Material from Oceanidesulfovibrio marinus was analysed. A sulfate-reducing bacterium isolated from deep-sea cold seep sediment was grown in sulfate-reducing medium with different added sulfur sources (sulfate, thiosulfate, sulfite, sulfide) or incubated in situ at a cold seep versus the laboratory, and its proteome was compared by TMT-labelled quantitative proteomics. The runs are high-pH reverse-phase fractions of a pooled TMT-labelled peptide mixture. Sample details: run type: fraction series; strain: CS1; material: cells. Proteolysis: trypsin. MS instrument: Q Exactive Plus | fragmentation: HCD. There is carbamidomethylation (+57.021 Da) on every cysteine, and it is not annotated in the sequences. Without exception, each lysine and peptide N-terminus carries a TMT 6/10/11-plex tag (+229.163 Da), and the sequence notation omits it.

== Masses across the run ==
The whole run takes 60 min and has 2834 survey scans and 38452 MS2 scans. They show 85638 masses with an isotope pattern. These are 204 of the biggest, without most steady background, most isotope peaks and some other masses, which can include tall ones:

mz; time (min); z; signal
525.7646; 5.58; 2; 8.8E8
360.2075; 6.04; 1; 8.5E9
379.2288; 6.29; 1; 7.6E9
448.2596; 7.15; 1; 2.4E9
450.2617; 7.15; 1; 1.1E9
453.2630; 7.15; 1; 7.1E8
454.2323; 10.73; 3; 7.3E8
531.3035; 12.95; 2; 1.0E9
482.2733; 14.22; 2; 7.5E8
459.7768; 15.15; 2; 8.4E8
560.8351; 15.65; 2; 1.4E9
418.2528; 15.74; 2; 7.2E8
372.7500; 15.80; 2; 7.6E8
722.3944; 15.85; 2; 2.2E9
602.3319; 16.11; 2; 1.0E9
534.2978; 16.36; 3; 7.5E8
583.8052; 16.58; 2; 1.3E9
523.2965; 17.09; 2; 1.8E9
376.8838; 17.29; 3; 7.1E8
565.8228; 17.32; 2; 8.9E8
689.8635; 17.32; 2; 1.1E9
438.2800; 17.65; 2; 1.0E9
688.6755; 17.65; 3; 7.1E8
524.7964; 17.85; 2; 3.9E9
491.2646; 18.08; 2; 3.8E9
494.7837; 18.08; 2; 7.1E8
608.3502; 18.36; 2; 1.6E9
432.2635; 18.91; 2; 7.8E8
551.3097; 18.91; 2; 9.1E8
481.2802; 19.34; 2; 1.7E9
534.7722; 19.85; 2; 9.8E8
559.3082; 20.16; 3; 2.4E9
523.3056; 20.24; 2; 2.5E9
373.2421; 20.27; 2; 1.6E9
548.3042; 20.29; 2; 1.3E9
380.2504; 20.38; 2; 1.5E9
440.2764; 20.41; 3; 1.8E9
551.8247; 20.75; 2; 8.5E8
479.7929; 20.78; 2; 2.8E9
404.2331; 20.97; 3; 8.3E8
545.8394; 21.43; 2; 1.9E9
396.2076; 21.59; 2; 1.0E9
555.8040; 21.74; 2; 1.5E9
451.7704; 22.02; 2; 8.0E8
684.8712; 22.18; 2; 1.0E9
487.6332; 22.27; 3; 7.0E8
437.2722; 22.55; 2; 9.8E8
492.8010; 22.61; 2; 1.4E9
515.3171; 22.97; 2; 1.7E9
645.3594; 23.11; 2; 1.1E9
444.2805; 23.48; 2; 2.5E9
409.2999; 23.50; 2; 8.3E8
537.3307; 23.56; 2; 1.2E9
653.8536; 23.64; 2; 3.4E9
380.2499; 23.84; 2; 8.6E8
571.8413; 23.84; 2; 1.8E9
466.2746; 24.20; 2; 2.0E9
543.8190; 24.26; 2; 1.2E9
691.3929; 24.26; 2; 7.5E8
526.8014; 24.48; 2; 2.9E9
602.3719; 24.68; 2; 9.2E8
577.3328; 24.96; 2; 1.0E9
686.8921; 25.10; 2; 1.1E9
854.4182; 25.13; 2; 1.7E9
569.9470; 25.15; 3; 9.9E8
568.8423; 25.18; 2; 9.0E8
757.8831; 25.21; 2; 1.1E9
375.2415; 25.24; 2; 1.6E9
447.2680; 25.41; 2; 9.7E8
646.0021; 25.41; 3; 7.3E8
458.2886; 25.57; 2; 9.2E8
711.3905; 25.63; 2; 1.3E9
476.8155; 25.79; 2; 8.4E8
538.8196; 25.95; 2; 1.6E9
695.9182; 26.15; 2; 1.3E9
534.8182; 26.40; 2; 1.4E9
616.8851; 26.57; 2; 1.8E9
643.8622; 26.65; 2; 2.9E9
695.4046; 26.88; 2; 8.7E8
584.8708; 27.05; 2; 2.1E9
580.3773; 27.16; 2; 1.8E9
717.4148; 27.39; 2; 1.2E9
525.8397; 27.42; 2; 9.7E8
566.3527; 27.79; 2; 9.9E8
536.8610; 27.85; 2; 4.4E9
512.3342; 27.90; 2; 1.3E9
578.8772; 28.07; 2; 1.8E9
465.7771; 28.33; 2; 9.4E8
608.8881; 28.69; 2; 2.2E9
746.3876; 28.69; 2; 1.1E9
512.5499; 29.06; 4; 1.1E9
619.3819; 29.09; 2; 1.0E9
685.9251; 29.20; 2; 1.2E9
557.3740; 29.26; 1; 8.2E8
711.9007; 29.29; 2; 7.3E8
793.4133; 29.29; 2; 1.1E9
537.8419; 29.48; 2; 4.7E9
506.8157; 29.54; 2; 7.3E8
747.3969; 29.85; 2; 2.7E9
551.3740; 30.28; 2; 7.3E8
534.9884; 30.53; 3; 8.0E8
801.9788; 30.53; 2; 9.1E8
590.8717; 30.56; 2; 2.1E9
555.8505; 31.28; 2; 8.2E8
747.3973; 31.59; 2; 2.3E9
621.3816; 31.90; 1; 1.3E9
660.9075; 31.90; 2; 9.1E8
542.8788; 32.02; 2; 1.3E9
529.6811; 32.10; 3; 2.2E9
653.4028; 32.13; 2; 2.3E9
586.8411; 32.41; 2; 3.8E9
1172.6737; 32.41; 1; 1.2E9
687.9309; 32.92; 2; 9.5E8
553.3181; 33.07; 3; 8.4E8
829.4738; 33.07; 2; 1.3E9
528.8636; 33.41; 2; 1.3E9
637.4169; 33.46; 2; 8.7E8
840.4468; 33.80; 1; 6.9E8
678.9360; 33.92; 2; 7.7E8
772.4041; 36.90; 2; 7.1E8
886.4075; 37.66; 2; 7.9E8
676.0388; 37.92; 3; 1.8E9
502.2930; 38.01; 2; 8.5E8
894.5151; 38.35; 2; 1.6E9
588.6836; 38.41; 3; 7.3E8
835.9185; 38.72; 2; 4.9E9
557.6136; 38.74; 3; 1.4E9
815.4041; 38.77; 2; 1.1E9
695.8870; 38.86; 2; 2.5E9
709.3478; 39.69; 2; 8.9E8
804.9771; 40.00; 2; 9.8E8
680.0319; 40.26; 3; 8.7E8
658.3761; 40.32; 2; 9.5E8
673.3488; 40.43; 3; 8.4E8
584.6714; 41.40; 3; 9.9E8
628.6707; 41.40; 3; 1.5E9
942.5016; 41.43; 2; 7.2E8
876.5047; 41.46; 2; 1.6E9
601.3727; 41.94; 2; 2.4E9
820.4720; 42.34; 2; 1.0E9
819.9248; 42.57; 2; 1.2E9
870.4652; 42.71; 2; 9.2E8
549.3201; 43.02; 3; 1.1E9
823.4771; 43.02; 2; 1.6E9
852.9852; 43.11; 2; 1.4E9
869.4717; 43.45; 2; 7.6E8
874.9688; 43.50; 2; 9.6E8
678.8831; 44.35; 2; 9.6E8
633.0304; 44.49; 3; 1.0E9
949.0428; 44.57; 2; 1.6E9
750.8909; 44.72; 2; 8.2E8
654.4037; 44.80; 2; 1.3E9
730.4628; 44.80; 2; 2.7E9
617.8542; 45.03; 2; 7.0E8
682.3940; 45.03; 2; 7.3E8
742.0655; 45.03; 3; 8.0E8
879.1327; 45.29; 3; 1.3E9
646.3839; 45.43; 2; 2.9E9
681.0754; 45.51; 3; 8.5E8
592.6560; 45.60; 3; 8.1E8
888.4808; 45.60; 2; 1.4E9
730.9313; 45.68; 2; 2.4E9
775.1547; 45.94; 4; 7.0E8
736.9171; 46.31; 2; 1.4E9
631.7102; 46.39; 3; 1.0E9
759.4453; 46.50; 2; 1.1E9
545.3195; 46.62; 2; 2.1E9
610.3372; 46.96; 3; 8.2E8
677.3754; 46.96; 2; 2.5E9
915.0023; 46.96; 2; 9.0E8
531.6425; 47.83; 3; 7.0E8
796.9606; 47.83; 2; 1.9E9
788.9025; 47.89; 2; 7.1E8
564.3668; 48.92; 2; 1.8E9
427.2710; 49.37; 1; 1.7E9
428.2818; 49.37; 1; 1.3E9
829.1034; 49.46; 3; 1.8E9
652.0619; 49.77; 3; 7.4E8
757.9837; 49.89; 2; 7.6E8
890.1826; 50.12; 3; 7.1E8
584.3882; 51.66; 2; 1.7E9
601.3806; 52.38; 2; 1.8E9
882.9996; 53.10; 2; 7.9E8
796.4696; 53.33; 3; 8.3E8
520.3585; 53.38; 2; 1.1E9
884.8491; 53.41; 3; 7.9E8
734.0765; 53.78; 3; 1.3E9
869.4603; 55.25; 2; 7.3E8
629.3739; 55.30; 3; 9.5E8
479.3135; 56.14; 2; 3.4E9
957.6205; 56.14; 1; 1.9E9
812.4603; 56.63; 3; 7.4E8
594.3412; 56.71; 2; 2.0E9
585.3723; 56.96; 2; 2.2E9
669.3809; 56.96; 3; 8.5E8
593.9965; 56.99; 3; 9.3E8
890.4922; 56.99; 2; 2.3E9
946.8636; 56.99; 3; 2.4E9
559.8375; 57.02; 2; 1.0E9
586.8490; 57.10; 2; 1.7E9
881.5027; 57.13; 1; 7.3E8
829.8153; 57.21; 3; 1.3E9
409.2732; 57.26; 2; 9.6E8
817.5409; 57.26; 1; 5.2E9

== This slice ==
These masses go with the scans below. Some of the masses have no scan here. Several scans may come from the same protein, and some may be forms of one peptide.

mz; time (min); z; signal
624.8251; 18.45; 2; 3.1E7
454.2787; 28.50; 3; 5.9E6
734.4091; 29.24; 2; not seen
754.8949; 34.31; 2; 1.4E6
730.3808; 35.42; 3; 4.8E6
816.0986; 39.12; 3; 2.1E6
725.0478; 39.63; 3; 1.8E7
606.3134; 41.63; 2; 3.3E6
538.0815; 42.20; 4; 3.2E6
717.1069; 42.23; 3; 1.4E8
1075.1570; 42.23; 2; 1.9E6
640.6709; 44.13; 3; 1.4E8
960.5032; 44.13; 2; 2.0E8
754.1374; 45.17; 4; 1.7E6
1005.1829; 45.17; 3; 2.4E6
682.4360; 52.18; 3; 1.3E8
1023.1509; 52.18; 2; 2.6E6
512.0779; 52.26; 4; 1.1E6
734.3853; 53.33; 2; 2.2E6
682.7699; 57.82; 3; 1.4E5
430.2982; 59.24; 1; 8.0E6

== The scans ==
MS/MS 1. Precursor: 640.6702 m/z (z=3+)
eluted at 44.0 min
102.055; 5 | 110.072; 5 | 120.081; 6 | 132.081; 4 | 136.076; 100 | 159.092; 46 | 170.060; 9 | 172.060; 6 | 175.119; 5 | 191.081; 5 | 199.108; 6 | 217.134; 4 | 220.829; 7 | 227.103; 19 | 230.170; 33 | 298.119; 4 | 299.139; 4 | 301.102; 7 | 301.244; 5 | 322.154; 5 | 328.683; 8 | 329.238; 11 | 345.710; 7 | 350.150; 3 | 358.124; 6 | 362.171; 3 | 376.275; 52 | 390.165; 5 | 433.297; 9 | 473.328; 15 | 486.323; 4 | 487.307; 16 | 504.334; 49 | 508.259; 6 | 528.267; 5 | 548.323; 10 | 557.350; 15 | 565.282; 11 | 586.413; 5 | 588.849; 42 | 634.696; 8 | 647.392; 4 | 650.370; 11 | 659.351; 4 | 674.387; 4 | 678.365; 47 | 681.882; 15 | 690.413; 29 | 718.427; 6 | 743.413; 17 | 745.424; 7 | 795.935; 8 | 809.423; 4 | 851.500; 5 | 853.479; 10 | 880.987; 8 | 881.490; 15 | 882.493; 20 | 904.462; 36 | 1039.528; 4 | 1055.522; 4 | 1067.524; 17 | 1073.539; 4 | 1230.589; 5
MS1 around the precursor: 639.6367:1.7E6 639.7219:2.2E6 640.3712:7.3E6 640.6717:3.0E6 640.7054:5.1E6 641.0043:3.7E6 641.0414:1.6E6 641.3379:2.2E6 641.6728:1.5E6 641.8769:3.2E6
Sequence: YDGLPEYYWQK - 99%
Peak annotations: y1 +K at 376.275, y2 +Q at 504.334, y3 +W at 690.413, y3 2+ at 345.710, y4 +Y at 853.479, b2 +YD at 508.259, b3 +G at 565.282, b4 +L at 678.365, b6 +PE at 904.462, b7 +Y at 1067.524, b8 +Y at 1230.589, y2-H2O at 486.323, y2-NH3 at 487.307, a4 at 650.370, a7 at 1039.528, internal-PE-CO at 199.108, internal-PE at 227.103, internal-YW-CO at 322.154, internal-YW at 350.150, internal-PEY at 390.165, Imm-E at 102.055, Imm-Y at 136.076, Imm-W at 159.092, cleaved tag at 230.170

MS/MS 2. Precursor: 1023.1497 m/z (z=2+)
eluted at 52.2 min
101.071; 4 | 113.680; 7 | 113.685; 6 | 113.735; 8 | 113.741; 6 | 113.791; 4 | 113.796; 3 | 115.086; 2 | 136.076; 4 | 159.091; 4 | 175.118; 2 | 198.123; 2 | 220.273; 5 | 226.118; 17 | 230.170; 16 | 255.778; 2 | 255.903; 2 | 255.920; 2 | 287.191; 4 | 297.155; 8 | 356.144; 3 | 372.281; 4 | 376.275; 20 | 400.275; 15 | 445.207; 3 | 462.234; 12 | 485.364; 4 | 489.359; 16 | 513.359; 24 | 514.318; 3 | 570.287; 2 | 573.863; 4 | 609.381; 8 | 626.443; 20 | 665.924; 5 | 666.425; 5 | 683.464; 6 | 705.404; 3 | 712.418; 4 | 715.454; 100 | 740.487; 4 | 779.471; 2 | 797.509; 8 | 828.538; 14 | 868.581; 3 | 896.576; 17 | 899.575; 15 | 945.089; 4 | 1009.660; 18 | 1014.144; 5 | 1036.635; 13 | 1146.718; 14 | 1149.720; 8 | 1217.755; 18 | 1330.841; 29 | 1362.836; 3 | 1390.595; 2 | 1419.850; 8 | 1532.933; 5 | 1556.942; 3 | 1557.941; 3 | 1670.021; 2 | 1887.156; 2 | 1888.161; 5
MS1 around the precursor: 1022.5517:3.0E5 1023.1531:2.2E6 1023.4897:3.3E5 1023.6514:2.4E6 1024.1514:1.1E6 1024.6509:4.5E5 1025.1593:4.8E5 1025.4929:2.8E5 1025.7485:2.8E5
Sequence: GLILGGGVIHAIPELK - 99%
Peak annotations: y1 +K at 376.275, y2 +L at 489.359, y4 +PE at 715.454, y5 +I at 828.538, y6 +A at 899.575, y7 +H at 1036.635, y8 +I at 1149.720, y11 +GGV at 1362.836, y12 +G at 1419.850, y13 +L at 1532.933, b1 +G at 287.191, b2 +L at 400.275, b3 +I at 513.359, b4 +L at 626.443, b5 +G at 683.464, b6 +G at 740.487, b7 +G at 797.509, b8 +V at 896.576, b9 +I at 1009.660, b10 +H at 1146.718, b10 2+ at 573.863, b11 +A at 1217.755, b11 2+ at 609.381, b12 +I at 1330.841, b12 2+ at 665.924, b14 +PE at 1556.942, b15 +L at 1670.021, a2 at 372.281, a3 at 485.364, a8 at 868.581, p-H2O 2+ at 1014.144, cleaved tag at 230.170, b12 2+ iso1 at 666.425, b14 iso1 at 1557.941

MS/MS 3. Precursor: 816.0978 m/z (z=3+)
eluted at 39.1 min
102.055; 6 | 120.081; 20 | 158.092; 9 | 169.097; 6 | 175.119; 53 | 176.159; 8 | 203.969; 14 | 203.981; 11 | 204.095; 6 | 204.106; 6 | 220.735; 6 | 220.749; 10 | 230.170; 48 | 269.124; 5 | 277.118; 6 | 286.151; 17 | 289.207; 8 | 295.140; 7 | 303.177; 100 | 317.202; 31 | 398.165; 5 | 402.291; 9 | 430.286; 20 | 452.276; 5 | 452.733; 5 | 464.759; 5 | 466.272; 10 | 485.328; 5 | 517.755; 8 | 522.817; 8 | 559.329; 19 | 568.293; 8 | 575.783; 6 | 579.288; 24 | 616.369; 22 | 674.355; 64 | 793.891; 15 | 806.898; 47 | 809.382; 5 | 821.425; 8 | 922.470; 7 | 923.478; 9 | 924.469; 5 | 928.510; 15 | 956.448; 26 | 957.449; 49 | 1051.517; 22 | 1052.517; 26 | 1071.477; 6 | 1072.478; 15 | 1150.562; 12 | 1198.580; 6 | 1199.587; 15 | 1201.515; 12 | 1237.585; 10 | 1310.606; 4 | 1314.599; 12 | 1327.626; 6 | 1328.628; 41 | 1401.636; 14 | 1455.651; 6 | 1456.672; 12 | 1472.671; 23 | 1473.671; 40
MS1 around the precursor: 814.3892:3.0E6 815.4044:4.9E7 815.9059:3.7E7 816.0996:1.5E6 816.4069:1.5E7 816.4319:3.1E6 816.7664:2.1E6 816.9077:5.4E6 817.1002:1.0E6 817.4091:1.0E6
Sequence: ALAMPTNPALSPELQDAAHNR - 90%
Peak annotations: y1 +R at 175.119, y5 at 568.293, y8 +LQD at 924.469, y10 +PE at 1150.562, y10 2+ at 575.783, y11 +S at 1237.585, b3 +ALA at 485.328, b4 +M at 616.369, b7 +PTN at 928.510, y1-NH3 at 158.092, Imm-E at 102.055, cleaved tag at 230.170

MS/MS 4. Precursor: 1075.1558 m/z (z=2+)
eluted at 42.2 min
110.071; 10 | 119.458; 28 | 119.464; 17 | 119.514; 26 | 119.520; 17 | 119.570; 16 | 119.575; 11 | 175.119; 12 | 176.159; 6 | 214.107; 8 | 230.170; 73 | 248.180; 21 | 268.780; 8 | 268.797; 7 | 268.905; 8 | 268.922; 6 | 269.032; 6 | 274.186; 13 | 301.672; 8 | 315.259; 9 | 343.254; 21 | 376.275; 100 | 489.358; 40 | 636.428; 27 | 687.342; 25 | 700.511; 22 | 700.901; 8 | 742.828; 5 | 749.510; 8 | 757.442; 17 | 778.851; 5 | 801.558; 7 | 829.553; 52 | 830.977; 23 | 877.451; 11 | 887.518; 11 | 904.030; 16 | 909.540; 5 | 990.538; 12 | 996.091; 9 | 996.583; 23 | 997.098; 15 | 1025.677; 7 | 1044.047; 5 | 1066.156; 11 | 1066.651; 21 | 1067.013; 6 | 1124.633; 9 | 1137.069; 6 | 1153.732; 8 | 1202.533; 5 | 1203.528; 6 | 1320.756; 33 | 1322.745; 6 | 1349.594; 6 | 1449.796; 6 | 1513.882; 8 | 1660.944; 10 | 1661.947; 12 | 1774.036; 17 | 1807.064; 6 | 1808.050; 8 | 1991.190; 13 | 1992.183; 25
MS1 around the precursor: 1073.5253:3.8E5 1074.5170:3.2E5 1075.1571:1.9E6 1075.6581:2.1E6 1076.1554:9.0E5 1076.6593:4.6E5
Sequence: IKEPVQSCLFIK - 99%
Peak annotations: y1 +K at 376.275, y2 +I at 489.358, y3 +F at 636.428, y4 +L at 749.510, y5 +C at 909.540, y7 +QS at 1124.633, y9 +PV at 1320.756, y10 +E at 1449.796, y11 +K at 1807.064, y11 2+ at 904.030, b1 +I at 343.254, b2 +K at 700.511, b3 +E at 829.553, b5 +PV at 1025.677, b6 +Q at 1153.732, b8 2+ +SC at 700.901, b9 +L at 1513.882, b9 2+ at 757.442, b10 +F at 1660.944, b10 2+ at 830.977, b11 +I at 1774.036, b11 2+ at 887.518, a1 at 315.259, a3 at 801.558, p-H2O 2+ at 1066.156, cleaved tag at 230.170, p-H2O 2+ iso1 at 1066.651, b10 iso1 at 1661.947

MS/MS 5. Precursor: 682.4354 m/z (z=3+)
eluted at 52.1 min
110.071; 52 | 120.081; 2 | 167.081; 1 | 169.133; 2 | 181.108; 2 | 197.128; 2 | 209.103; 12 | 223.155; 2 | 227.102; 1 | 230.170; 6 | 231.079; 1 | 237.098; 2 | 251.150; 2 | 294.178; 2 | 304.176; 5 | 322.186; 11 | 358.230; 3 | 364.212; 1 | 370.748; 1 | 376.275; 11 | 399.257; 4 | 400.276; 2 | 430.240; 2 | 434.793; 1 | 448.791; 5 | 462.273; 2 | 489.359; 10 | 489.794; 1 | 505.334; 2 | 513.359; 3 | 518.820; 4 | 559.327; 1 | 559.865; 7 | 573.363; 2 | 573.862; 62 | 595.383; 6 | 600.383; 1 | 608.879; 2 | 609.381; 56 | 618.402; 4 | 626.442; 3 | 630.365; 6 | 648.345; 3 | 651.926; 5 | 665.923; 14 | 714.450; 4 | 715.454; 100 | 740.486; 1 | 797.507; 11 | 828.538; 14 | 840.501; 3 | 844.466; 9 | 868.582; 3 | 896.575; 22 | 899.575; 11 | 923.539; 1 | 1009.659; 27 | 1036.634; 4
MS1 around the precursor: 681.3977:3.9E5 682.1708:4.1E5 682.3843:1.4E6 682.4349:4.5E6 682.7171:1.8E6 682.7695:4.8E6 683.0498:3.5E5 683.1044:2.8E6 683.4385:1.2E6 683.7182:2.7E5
Same neutral mass as scan 2, in a different charge state and at about the same time. Shared peaks include that scan's b11 2+, b12 2+, y1, y2, y4, y5, y6 and y7.
Sequence: GLILGGGVIHAIPELK - 99%
Peak annotations: y1 +K at 376.275, y2 +L at 489.359, y3 +E at 618.402, y4 +P at 715.454, y4 2+ at 358.230, y5 +I at 828.538, y6 +A at 899.575, y7 +H at 1036.634, y7 2+ at 518.820, b2 +GL at 400.276, b3 +I at 513.359, b4 +L at 626.442, b6 +GG at 740.486, b7 +G at 797.507, b8 +V at 896.575, b9 +I at 1009.659, b10 2+ +H at 573.862, b11 2+ +A at 609.381, b12 2+ +I at 665.923, b13 2+ +P at 714.450, a8 at 868.582, internal-HA-CO at 181.108, internal-HA at 209.103, internal-IH-CO at 223.155, internal-PE at 227.102, internal-IH at 251.150, internal-IHA at 322.186, Imm-H at 110.071, cleaved tag at 230.170
Looks chimeric with: VTEAPLTM[Oxidation]LPVFAPSAR [z=3] - y4 at 430.240, b3 at 559.327, b4 at 630.365, y6 at 648.345, b6 at 840.501, y8 at 844.466

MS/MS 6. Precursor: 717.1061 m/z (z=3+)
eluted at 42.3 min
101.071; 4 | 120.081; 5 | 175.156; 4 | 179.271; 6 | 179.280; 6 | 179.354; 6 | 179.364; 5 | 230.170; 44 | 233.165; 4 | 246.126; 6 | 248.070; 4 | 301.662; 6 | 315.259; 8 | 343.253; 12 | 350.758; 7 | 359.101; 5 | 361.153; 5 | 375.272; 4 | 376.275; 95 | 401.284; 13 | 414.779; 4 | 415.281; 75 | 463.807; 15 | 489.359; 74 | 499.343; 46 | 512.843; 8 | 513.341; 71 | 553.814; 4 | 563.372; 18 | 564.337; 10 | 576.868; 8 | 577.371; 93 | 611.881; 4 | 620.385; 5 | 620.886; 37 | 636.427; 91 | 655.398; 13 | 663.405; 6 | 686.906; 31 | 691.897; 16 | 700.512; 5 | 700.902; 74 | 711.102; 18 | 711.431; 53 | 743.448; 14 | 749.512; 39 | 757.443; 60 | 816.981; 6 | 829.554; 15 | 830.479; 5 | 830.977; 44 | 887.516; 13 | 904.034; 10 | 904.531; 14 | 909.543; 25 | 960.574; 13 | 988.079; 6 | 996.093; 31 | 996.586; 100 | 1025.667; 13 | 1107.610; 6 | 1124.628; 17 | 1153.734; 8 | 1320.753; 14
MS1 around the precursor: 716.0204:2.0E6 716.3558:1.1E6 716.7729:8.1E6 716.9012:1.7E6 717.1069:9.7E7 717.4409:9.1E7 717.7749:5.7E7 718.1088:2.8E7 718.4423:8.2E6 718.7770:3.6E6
Same neutral mass as scan 4, at another charge and at about the same time. Recurring here: scan 4's y1, y2, y3, y4, y5, y7, y9 and y11 2+.
Sequence: IKEPVQSCLFIK - 99%
Peak annotations: y1 +K at 376.275, y2 +I at 489.359, y3 +F at 636.427, y4 +L at 749.512, y5 +C at 909.543, y7 +QS at 1124.628, y9 +PV at 1320.753, y11 2+ +KE at 904.034, b1 +I at 343.253, b2 +K at 700.512, b2 2+ at 350.758, b3 +E at 829.554, b3 2+ at 415.281, b4 2+ +P at 463.807, b5 +V at 1025.667, b5 2+ at 513.341, b6 +Q at 1153.734, b6 2+ at 577.371, b7 2+ +S at 620.886, b8 2+ +C at 700.902, b9 2+ +L at 757.443, b10 2+ +F at 830.977, b11 2+ +I at 887.516, y7-NH3 at 1107.610, y7-H2O 2+ at 553.814, b7-H2O 2+ at 611.881, b8-H2O 2+ at 691.897, a1 at 315.259, p-H2O 3+ at 711.102, p-NH3 3+ at 711.431, internal-SC at 248.070, internal-SCL at 361.153, Imm-Q at 101.071, Imm-F at 120.081, cleaved tag at 230.170, y11 2+ iso1 at 904.531

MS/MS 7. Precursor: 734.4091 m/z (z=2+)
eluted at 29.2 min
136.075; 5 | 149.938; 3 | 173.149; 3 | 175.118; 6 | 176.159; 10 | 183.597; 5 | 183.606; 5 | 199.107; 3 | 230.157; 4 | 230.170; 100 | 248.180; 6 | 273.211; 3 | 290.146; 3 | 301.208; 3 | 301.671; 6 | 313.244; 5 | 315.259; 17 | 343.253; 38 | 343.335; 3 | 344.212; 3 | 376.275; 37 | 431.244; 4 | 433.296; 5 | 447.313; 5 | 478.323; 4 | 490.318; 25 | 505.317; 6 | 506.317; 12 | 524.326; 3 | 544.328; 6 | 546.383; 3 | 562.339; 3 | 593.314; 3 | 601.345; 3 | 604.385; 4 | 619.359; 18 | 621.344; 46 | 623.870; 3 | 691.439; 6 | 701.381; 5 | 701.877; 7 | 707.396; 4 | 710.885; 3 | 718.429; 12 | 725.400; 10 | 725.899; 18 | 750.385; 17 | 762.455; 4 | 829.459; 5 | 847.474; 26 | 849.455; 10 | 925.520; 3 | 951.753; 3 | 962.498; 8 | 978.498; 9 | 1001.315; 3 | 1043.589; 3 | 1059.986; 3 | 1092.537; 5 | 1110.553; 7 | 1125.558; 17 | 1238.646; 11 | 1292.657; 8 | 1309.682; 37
Sequence: LYDEVENK - 99%
Peak annotations: y1 +K at 376.275, y2 +N at 490.318, y3 +E at 619.359, y4 +V at 718.429, y5 +E at 847.474, y6 +D at 962.498, y7 +Y at 1125.558, b1 +L at 343.253, b2 +Y at 506.317, b3 +D at 621.344, b4 +E at 750.385, b5 +V at 849.455, b6 +E at 978.498, b7 +N at 1092.537, y3-H2O at 601.345, y5-H2O at 829.459, a1 at 315.259, a2 at 478.323, p-H2O 2+ at 725.400, p-NH3 2+ at 725.899, Imm-Y at 136.075, cleaved tag at 230.170
Looks chimeric with: NSLYSEVAK [z=2] - b2 at 431.244, y2 at 447.313, b3 at 544.328, y3 at 546.383, b4 at 707.396, y5 at 762.455, y6 at 925.520

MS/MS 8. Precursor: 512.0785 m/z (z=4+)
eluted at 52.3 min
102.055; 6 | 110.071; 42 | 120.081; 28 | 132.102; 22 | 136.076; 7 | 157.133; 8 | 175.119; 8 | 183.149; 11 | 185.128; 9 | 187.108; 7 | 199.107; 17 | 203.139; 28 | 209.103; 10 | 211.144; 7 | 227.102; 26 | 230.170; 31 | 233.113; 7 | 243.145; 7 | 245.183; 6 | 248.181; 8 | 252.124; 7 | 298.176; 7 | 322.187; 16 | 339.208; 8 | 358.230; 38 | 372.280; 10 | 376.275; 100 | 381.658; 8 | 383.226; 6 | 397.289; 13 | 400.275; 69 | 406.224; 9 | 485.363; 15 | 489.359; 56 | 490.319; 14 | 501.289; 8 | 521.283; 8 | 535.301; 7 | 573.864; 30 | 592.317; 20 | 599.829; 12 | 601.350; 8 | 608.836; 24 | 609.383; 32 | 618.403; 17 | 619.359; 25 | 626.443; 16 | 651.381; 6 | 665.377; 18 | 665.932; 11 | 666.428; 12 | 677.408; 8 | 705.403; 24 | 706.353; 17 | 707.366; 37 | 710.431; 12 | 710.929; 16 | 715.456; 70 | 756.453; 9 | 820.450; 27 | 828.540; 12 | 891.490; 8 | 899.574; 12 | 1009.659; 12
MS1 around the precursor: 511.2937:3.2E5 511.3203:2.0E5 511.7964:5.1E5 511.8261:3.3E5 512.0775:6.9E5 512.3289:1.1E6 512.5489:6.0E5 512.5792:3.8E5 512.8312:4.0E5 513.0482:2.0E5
The same neutral mass as scan 2, in a different charge state and at about the same time. Recurring here: that scan's b9, b10 2+, b11 2+, y1, y2, y4, y5 and y6.
Sequence: GLILGGGVIHAIPELK - 99%
Peak annotations: y1 +K at 376.275, y2 +L at 489.359, y2 2+ at 245.183, y3 +E at 618.403, y4 +P at 715.456, y4 2+ at 358.230, y5 +I at 828.540, y6 +A at 899.574, y12 2+ at 710.431, b2 +GL at 400.275, b4 +IL at 626.443, b9 at 1009.659, b10 2+ +H at 573.864, b11 2+ +A at 609.383, a2 at 372.280, a3 at 485.363, internal-AI-CO at 157.133, internal-IP-CO at 183.149, internal-AI at 185.128, internal-PE-CO at 199.107, internal-HA at 209.103, internal-IP at 211.144, internal-PE at 227.102, internal-IHA at 322.187, Imm-E at 102.055, Imm-H at 110.071, cleaved tag at 230.170, y12 2+ iso1 at 710.929

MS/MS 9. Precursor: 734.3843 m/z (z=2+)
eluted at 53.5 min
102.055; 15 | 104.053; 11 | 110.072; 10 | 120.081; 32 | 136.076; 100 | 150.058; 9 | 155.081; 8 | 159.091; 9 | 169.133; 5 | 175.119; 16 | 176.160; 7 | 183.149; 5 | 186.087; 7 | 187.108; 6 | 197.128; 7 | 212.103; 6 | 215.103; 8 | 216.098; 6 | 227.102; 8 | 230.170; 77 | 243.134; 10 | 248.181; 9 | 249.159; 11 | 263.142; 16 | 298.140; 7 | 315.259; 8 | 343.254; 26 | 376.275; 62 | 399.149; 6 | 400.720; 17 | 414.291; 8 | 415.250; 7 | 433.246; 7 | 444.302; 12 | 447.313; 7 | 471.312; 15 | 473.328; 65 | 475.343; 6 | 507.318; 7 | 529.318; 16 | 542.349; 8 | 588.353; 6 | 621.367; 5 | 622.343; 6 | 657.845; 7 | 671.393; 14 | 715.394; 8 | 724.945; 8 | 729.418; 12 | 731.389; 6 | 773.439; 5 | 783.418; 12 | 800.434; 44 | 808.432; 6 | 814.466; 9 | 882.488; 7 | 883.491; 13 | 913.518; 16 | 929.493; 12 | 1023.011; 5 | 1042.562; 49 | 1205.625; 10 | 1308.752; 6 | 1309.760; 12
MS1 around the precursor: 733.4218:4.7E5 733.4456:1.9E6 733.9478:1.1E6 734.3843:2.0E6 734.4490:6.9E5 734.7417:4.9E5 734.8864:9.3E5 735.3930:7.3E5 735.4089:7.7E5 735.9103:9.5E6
Sequence: IAQEEIEYLM - 99%
Peak annotations: y1 +M at 150.058, y2 +L at 263.142, b1 +I at 343.254, b2 +A at 414.291, b3 +Q at 542.349, b4 +E at 671.393, b5 +E at 800.434, b6 +I at 913.518, b7 +E at 1042.562, b8 +Y at 1205.625, a1 at 315.259, Imm-E at 102.055, Imm-M at 104.053, Imm-Y at 136.076, cleaved tag at 230.170

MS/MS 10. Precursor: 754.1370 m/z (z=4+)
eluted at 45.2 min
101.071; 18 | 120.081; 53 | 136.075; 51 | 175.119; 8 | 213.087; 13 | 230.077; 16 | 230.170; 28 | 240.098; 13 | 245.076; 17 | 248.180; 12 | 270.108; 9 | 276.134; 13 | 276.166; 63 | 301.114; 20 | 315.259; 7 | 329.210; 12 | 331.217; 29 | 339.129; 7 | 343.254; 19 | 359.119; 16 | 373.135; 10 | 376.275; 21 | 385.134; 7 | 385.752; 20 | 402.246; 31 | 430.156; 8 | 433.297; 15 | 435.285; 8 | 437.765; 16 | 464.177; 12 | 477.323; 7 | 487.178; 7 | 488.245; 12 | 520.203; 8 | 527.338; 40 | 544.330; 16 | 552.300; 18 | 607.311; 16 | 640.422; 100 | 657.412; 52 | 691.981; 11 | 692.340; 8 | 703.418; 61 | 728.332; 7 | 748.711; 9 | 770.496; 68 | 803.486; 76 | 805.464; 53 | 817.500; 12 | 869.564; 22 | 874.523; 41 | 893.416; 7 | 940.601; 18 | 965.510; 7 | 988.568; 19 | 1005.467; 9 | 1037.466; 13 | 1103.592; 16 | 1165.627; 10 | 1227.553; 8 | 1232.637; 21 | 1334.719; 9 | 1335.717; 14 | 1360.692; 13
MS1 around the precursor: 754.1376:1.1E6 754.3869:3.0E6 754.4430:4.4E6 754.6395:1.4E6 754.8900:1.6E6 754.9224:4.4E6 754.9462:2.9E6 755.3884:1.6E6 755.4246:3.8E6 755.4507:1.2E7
Sequence: LNSIIVAPDGSYVDIGGGVHM[Oxidation]NAPDTR - 90%
Peak annotations: y1 +R at 175.119, y2 +T at 276.166, y4 +PD at 488.245, y12 at 1227.553, y14 2+ +DI at 728.332, y20 2+ at 1037.466, y20 3+ at 691.981, b1 +L at 343.254, b3 +NS at 544.330, b4 +I at 657.412, b5 +I at 770.496, b6 +V at 869.564, b7 +A at 940.601, y8-CH4SO at 893.416, y20-CH4SO 2+ at 1005.467, a1 at 315.259, internal-PDG at 270.108, internal-PDGSY at 520.203, Imm-Y at 136.075, cleaved tag at 230.170

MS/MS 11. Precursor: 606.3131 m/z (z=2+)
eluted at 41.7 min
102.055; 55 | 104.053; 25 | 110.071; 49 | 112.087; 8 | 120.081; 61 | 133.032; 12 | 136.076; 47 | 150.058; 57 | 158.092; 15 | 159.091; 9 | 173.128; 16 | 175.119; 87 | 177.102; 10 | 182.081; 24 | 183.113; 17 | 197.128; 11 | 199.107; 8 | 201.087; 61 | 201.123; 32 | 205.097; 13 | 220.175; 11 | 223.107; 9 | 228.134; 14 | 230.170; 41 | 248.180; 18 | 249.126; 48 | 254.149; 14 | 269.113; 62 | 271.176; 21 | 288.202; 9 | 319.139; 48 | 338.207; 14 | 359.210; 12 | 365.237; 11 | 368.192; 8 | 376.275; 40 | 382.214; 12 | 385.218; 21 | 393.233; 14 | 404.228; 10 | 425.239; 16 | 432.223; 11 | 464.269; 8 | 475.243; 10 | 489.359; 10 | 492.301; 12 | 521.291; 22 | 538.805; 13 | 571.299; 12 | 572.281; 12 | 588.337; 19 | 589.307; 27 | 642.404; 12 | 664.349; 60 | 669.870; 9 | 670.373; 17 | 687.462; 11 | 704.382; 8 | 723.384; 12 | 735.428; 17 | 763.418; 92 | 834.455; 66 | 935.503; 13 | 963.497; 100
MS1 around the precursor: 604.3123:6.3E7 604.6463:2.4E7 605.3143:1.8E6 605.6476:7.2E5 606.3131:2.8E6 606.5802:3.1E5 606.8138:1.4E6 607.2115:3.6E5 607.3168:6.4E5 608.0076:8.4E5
Sequence: no reliable match

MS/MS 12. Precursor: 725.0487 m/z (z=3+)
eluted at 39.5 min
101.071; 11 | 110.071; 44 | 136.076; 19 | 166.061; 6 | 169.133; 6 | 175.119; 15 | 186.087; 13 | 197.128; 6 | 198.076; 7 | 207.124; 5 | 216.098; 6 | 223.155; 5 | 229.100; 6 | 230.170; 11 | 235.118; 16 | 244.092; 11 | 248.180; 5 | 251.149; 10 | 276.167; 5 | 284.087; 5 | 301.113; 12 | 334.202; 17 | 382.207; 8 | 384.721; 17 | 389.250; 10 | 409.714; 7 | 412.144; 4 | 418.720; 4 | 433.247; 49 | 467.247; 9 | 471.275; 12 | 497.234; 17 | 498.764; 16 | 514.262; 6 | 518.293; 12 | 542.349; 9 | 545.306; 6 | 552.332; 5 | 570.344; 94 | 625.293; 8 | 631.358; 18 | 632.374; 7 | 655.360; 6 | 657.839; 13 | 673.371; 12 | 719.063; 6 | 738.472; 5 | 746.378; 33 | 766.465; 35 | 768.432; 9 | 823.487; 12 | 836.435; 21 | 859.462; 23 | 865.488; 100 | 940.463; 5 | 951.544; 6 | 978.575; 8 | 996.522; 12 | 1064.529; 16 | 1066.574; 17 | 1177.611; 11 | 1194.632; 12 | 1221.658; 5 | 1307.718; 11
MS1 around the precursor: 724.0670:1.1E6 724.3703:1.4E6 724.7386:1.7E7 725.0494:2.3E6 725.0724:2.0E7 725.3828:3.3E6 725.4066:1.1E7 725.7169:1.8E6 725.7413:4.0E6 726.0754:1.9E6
Sequence: DLQSYPMIHLN[Deamidated]GTGAVAR - 90%
Peak annotations: y1 +R at 175.119, y8 at 746.378, y9 +L at 859.462, y10 +H at 996.522, y10 2+ at 498.764, b4 at 673.371, b5 +Y at 836.435, b7 +PM at 1064.529, b8 +I at 1177.611, b9 2+ +H at 657.839, b4-H2O at 655.360, internal-GTG at 216.098, Imm-Q at 101.071, Imm-H at 110.071, Imm-Y at 136.076, cleaved tag at 230.170

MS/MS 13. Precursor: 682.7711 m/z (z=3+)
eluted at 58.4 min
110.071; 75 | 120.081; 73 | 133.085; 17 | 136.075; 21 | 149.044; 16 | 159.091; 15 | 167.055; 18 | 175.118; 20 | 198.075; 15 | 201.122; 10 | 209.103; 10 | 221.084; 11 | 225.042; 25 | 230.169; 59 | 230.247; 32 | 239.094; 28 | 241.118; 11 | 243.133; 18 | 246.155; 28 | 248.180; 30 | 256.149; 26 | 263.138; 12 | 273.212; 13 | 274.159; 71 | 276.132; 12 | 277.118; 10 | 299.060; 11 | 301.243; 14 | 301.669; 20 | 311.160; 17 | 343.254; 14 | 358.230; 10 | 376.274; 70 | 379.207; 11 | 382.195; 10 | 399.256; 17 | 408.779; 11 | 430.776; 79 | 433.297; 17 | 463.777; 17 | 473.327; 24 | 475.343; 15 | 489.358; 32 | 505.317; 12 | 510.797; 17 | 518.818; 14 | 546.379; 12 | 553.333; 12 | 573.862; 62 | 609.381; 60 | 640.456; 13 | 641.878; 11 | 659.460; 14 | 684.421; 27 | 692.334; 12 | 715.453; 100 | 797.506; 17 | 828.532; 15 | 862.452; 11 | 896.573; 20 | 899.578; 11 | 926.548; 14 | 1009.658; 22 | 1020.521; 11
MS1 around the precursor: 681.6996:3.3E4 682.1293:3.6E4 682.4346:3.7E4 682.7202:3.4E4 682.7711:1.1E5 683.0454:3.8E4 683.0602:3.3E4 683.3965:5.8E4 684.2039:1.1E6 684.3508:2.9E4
Sequence: GLILGGGVIHAIPELK with an M+1 precursor - 98%
Peak annotations: y1 +K at 376.274, y2 +L at 489.358, y4 +PE at 715.453, y4 2+ at 358.230, y5 +I at 828.532, y6 +A at 899.578, y7 2+ +H at 518.818, b7 at 797.506, b8 +V at 896.573, b9 +I at 1009.658, b10 2+ +H at 573.862, b11 2+ +A at 609.381, Imm-H at 110.071, cleaved tag at 230.169

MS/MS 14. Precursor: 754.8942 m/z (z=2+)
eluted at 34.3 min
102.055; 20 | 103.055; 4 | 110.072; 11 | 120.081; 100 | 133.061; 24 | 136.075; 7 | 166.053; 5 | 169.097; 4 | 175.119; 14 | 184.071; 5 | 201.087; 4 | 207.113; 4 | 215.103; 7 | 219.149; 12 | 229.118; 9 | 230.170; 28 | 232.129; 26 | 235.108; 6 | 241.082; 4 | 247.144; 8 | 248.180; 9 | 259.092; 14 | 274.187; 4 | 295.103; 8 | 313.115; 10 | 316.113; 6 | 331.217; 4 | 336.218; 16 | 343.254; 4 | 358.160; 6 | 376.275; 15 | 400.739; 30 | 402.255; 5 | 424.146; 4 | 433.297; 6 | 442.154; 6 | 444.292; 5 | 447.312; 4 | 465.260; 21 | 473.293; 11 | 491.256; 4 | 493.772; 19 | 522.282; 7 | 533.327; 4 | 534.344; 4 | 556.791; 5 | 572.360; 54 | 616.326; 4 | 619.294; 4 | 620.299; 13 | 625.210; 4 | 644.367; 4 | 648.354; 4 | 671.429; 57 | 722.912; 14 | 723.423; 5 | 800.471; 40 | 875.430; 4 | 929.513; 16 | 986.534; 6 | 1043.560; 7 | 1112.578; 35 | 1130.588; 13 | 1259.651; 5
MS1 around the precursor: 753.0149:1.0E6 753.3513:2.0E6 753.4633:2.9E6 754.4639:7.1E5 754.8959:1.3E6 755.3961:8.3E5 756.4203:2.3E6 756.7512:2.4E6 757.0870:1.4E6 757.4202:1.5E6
Sequence: TAAVVEEGGSFVN - 99%
Peak annotations: y1 +N at 133.061, y2 +V at 232.129, b1 +T at 331.217, b2 +A at 402.255, b3 +A at 473.293, b4 +V at 572.360, b5 +V at 671.429, b6 +E at 800.471, b7 +E at 929.513, b8 +G at 986.534, b9 +G at 1043.560, b10 +S at 1130.588, y2-NH3 at 215.103, b10-H2O at 1112.578, b11-H2O at 1259.651, internal-SF-CO at 207.113, internal-FV-CO at 219.149, internal-VE at 229.118, internal-SF at 235.108, internal-EE-H2O at 241.082, internal-FV at 247.144, internal-EE at 259.092, internal-EEG at 316.113, internal-VEE at 358.160, Imm-E at 102.055, Imm-F at 120.081, cleaved tag at 230.170

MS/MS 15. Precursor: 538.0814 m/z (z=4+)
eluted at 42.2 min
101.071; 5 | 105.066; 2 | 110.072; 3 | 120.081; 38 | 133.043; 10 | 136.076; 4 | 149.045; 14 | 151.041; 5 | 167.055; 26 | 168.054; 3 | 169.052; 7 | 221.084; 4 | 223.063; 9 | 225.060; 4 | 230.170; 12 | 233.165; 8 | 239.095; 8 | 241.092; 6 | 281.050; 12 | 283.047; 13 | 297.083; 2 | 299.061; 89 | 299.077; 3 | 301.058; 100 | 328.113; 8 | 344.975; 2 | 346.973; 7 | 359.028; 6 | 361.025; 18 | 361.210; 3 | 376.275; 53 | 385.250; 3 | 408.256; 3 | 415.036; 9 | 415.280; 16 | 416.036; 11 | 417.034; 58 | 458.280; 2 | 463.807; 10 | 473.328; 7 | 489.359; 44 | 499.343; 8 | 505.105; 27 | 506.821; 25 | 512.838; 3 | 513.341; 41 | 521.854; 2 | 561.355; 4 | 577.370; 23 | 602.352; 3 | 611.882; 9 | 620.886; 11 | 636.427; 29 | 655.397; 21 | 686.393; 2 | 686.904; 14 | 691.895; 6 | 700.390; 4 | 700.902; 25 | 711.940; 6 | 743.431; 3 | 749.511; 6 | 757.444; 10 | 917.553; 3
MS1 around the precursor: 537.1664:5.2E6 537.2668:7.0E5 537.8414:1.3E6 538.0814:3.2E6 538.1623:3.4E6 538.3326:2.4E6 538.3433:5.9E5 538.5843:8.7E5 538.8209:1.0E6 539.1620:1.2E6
The same neutral mass as scan 6, at another charge and at about the same time. The peaks in common include scan 6's b6 2+, b7 2+, b8 2+, b9 2+, y1, y2, y3 and y4.
Sequence: IKEPVQSCLFIK - 99%
Peak annotations: y1 +K at 376.275, y2 +I at 489.359, y3 +F at 636.427, y4 +L at 749.511, b3 2+ +IKE at 415.280, b4 2+ +P at 463.807, b5 2+ +V at 513.341, b6 2+ +Q at 577.370, b7 2+ +S at 620.886, b8 2+ +C at 700.902, b9 2+ +L at 757.444, b7-H2O 2+ at 611.882, b8-H2O 2+ at 691.895, Imm-Q at 101.071, Imm-F at 120.081, Imm-C(cam) at 133.043, cleaved tag at 230.170

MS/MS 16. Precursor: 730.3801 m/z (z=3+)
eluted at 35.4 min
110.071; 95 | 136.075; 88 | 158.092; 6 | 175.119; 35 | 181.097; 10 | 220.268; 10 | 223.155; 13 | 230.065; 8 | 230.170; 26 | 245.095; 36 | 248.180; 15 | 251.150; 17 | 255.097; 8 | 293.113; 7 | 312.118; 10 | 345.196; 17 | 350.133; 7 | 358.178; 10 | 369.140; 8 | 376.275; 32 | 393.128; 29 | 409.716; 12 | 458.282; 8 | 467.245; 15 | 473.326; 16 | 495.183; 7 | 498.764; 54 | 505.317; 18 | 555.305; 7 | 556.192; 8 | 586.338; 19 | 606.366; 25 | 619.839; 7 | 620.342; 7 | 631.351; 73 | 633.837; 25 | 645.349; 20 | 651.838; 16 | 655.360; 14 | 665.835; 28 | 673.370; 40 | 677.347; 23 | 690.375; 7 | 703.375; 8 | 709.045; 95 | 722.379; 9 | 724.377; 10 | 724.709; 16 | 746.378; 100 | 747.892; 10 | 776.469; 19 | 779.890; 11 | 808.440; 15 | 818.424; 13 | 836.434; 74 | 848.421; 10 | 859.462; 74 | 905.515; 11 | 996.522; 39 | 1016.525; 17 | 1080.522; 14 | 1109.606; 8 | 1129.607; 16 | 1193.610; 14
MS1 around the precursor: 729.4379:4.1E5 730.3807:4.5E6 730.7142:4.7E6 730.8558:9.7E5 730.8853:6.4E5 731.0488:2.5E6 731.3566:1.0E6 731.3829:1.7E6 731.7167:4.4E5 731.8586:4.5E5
Against scan 12, this peptide measures about 15.99 Da heavier. Recurring here: scan 12's b4, b5, y1, y8, y9, y10 and y10 2+. Shifted by that mass, divided by the ion's charge: scan 12's b7 to 1080.522, b8 to 1193.610, b9 2+ to 665.835.
Sequence: DLQSYPM[Oxidation]IHLN[Deamidated]GTGAVAR - 98%
Peak annotations: y1 +R at 175.119, y7 at 631.351, y8 +N[Deamidated] at 746.378, y9 +L at 859.462, y10 +H at 996.522, y10 2+ at 498.764, y11 +I at 1109.606, y11 2+ at 555.305, y13 2+ +PM[Oxidation] at 677.347, b1 +D at 345.196, b2 +L at 458.282, b3 +Q at 586.338, b4 +S at 673.370, b5 +Y at 836.434, b7 +PM[Oxidation] at 1080.522, b8 +I at 1193.610, b9 2+ +H at 665.835, b10 2+ +L at 722.379, b11 2+ +N[Deamidated] at 779.890, y1-NH3 at 158.092, y13-CH4SO 2+ at 645.349, b4-H2O at 655.360, b5-H2O at 818.424, b7-CH4SO at 1016.525, b8-CH4SO at 1129.607, a5 at 808.440, p-CH4SO 3+ at 709.045, p-H2O 3+ at 724.377, p-NH3 3+ at 724.709, internal-IH-CO at 223.155, internal-PM[Oxidation] at 245.095, internal-IH at 251.150, internal-PM[Oxidation]I at 358.178, Imm-H at 110.071, Imm-Y at 136.075, cleaved tag at 230.170

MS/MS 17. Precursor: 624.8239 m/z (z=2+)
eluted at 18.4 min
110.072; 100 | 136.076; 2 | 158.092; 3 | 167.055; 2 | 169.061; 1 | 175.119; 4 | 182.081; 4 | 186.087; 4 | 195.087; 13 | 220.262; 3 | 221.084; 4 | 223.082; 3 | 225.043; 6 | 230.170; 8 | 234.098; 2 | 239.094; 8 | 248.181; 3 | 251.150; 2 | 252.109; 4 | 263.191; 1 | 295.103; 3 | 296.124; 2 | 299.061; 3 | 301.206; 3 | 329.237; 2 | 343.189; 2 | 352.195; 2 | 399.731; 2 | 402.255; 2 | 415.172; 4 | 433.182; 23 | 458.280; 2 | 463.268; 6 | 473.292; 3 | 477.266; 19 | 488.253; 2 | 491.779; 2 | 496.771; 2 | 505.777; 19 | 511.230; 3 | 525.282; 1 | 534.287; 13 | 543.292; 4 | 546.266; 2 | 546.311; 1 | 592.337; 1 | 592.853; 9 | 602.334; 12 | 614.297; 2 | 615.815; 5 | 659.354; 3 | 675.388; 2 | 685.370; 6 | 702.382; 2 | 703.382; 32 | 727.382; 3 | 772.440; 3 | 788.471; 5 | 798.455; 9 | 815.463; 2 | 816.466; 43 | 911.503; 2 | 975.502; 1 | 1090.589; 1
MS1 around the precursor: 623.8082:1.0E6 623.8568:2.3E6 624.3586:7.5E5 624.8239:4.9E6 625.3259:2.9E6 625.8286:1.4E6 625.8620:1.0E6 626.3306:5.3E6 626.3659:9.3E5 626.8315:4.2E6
Sequence: ATAETLHGGY - 99%
Peak annotations: y1 +Y at 182.081, y3 +GG at 296.124, y4 +H at 433.182, y5 +L at 546.266, b1 +A at 301.206, b2 +T at 402.255, b3 +A at 473.292, b4 +E at 602.334, b5 +T at 703.382, b6 +L at 816.466, b7 2+ +H at 477.266, b8 2+ +G at 505.777, b9 2+ +G at 534.287, y4-H2O at 415.172, b5-H2O at 685.370, b6-H2O at 798.455, b8-H2O 2+ at 496.771, b9-H2O 2+ at 525.282, a5 at 675.388, a6 at 788.471, p-H2O 2+ at 615.815, internal-HG at 195.087, internal-LH at 251.150, internal-HGG at 252.109, internal-TLH at 352.195, Imm-H at 110.072, Imm-Y at 136.076, cleaved tag at 230.170

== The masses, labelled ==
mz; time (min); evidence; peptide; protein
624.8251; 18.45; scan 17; ATAETLHGGY; SufD family Fe-S cluster assembly protein (A0A6P1ZIQ2)
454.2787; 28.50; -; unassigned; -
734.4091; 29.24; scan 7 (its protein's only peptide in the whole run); LYDEVENK; LysR family transcriptional regulator (A0ABX6NKS6) (rests on one peptide)
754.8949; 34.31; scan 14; TAAVVEEGGSFVN; SufD family Fe-S cluster assembly protein (A0A6P1ZIQ2)
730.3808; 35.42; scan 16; DLQSYPM[Oxidation]IHLN[Deamidated]GTGAVAR; SufD family Fe-S cluster assembly protein (A0A6P1ZIQ2)
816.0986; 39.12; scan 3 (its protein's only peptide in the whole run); ALAMPTNPALSPELQDAAHNR; asparagine synthase (glutamine-hydrolyzing) (A0A6P1ZE05) (rests on one peptide)
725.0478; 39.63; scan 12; DLQSYPMIHLN[Deamidated]GTGAVAR; SufD family Fe-S cluster assembly protein (A0A6P1ZIQ2)
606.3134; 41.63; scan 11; unassigned; -
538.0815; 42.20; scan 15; IKEPVQSCLFIK; SufD family Fe-S cluster assembly protein (A0A6P1ZIQ2)
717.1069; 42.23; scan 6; IKEPVQSCLFIK; SufD family Fe-S cluster assembly protein (A0A6P1ZIQ2)
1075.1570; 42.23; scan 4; IKEPVQSCLFIK; SufD family Fe-S cluster assembly protein (A0A6P1ZIQ2)
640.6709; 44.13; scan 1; YDGLPEYYWQK; SufD family Fe-S cluster assembly protein (A0A6P1ZIQ2)
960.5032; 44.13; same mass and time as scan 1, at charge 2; YDGLPEYYWQK; SufD family Fe-S cluster assembly protein (A0A6P1ZIQ2)
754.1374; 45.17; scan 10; LNSIIVAPDGSYVDIGGGVHM[Oxidation]NAPDTR; SufD family Fe-S cluster assembly protein (A0A6P1ZIQ2)
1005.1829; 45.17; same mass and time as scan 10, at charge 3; LNSIIVAPDGSYVDIGGGVHM[Oxidation]NAPDTR; SufD family Fe-S cluster assembly protein (A0A6P1ZIQ2)
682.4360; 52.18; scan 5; GLILGGGVIHAIPELK; SufD family Fe-S cluster assembly protein (A0A6P1ZIQ2)
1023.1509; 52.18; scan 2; GLILGGGVIHAIPELK; SufD family Fe-S cluster assembly protein (A0A6P1ZIQ2)
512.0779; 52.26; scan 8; GLILGGGVIHAIPELK; SufD family Fe-S cluster assembly protein (A0A6P1ZIQ2)
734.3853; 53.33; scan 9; IAQEEIEYLM; SufD family Fe-S cluster assembly protein (A0A6P1ZIQ2)
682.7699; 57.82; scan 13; GLILGGGVIHAIPELK with an M+1 precursor; SufD family Fe-S cluster assembly protein (A0A6P1ZIQ2)
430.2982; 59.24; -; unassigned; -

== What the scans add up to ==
- Scans 1, 2, 4, 5, 6, 8, 9, 10, 12, 13, 14, 15, 16 and 17: 8 peptides of SufD family Fe-S cluster assembly protein (DQK91_11755, A0A6P1ZIQ2). These scans cover residues 81-91, 102-111, 121-132, 201-213, 223-267, 302-317 and 334-343 of its 388 residues.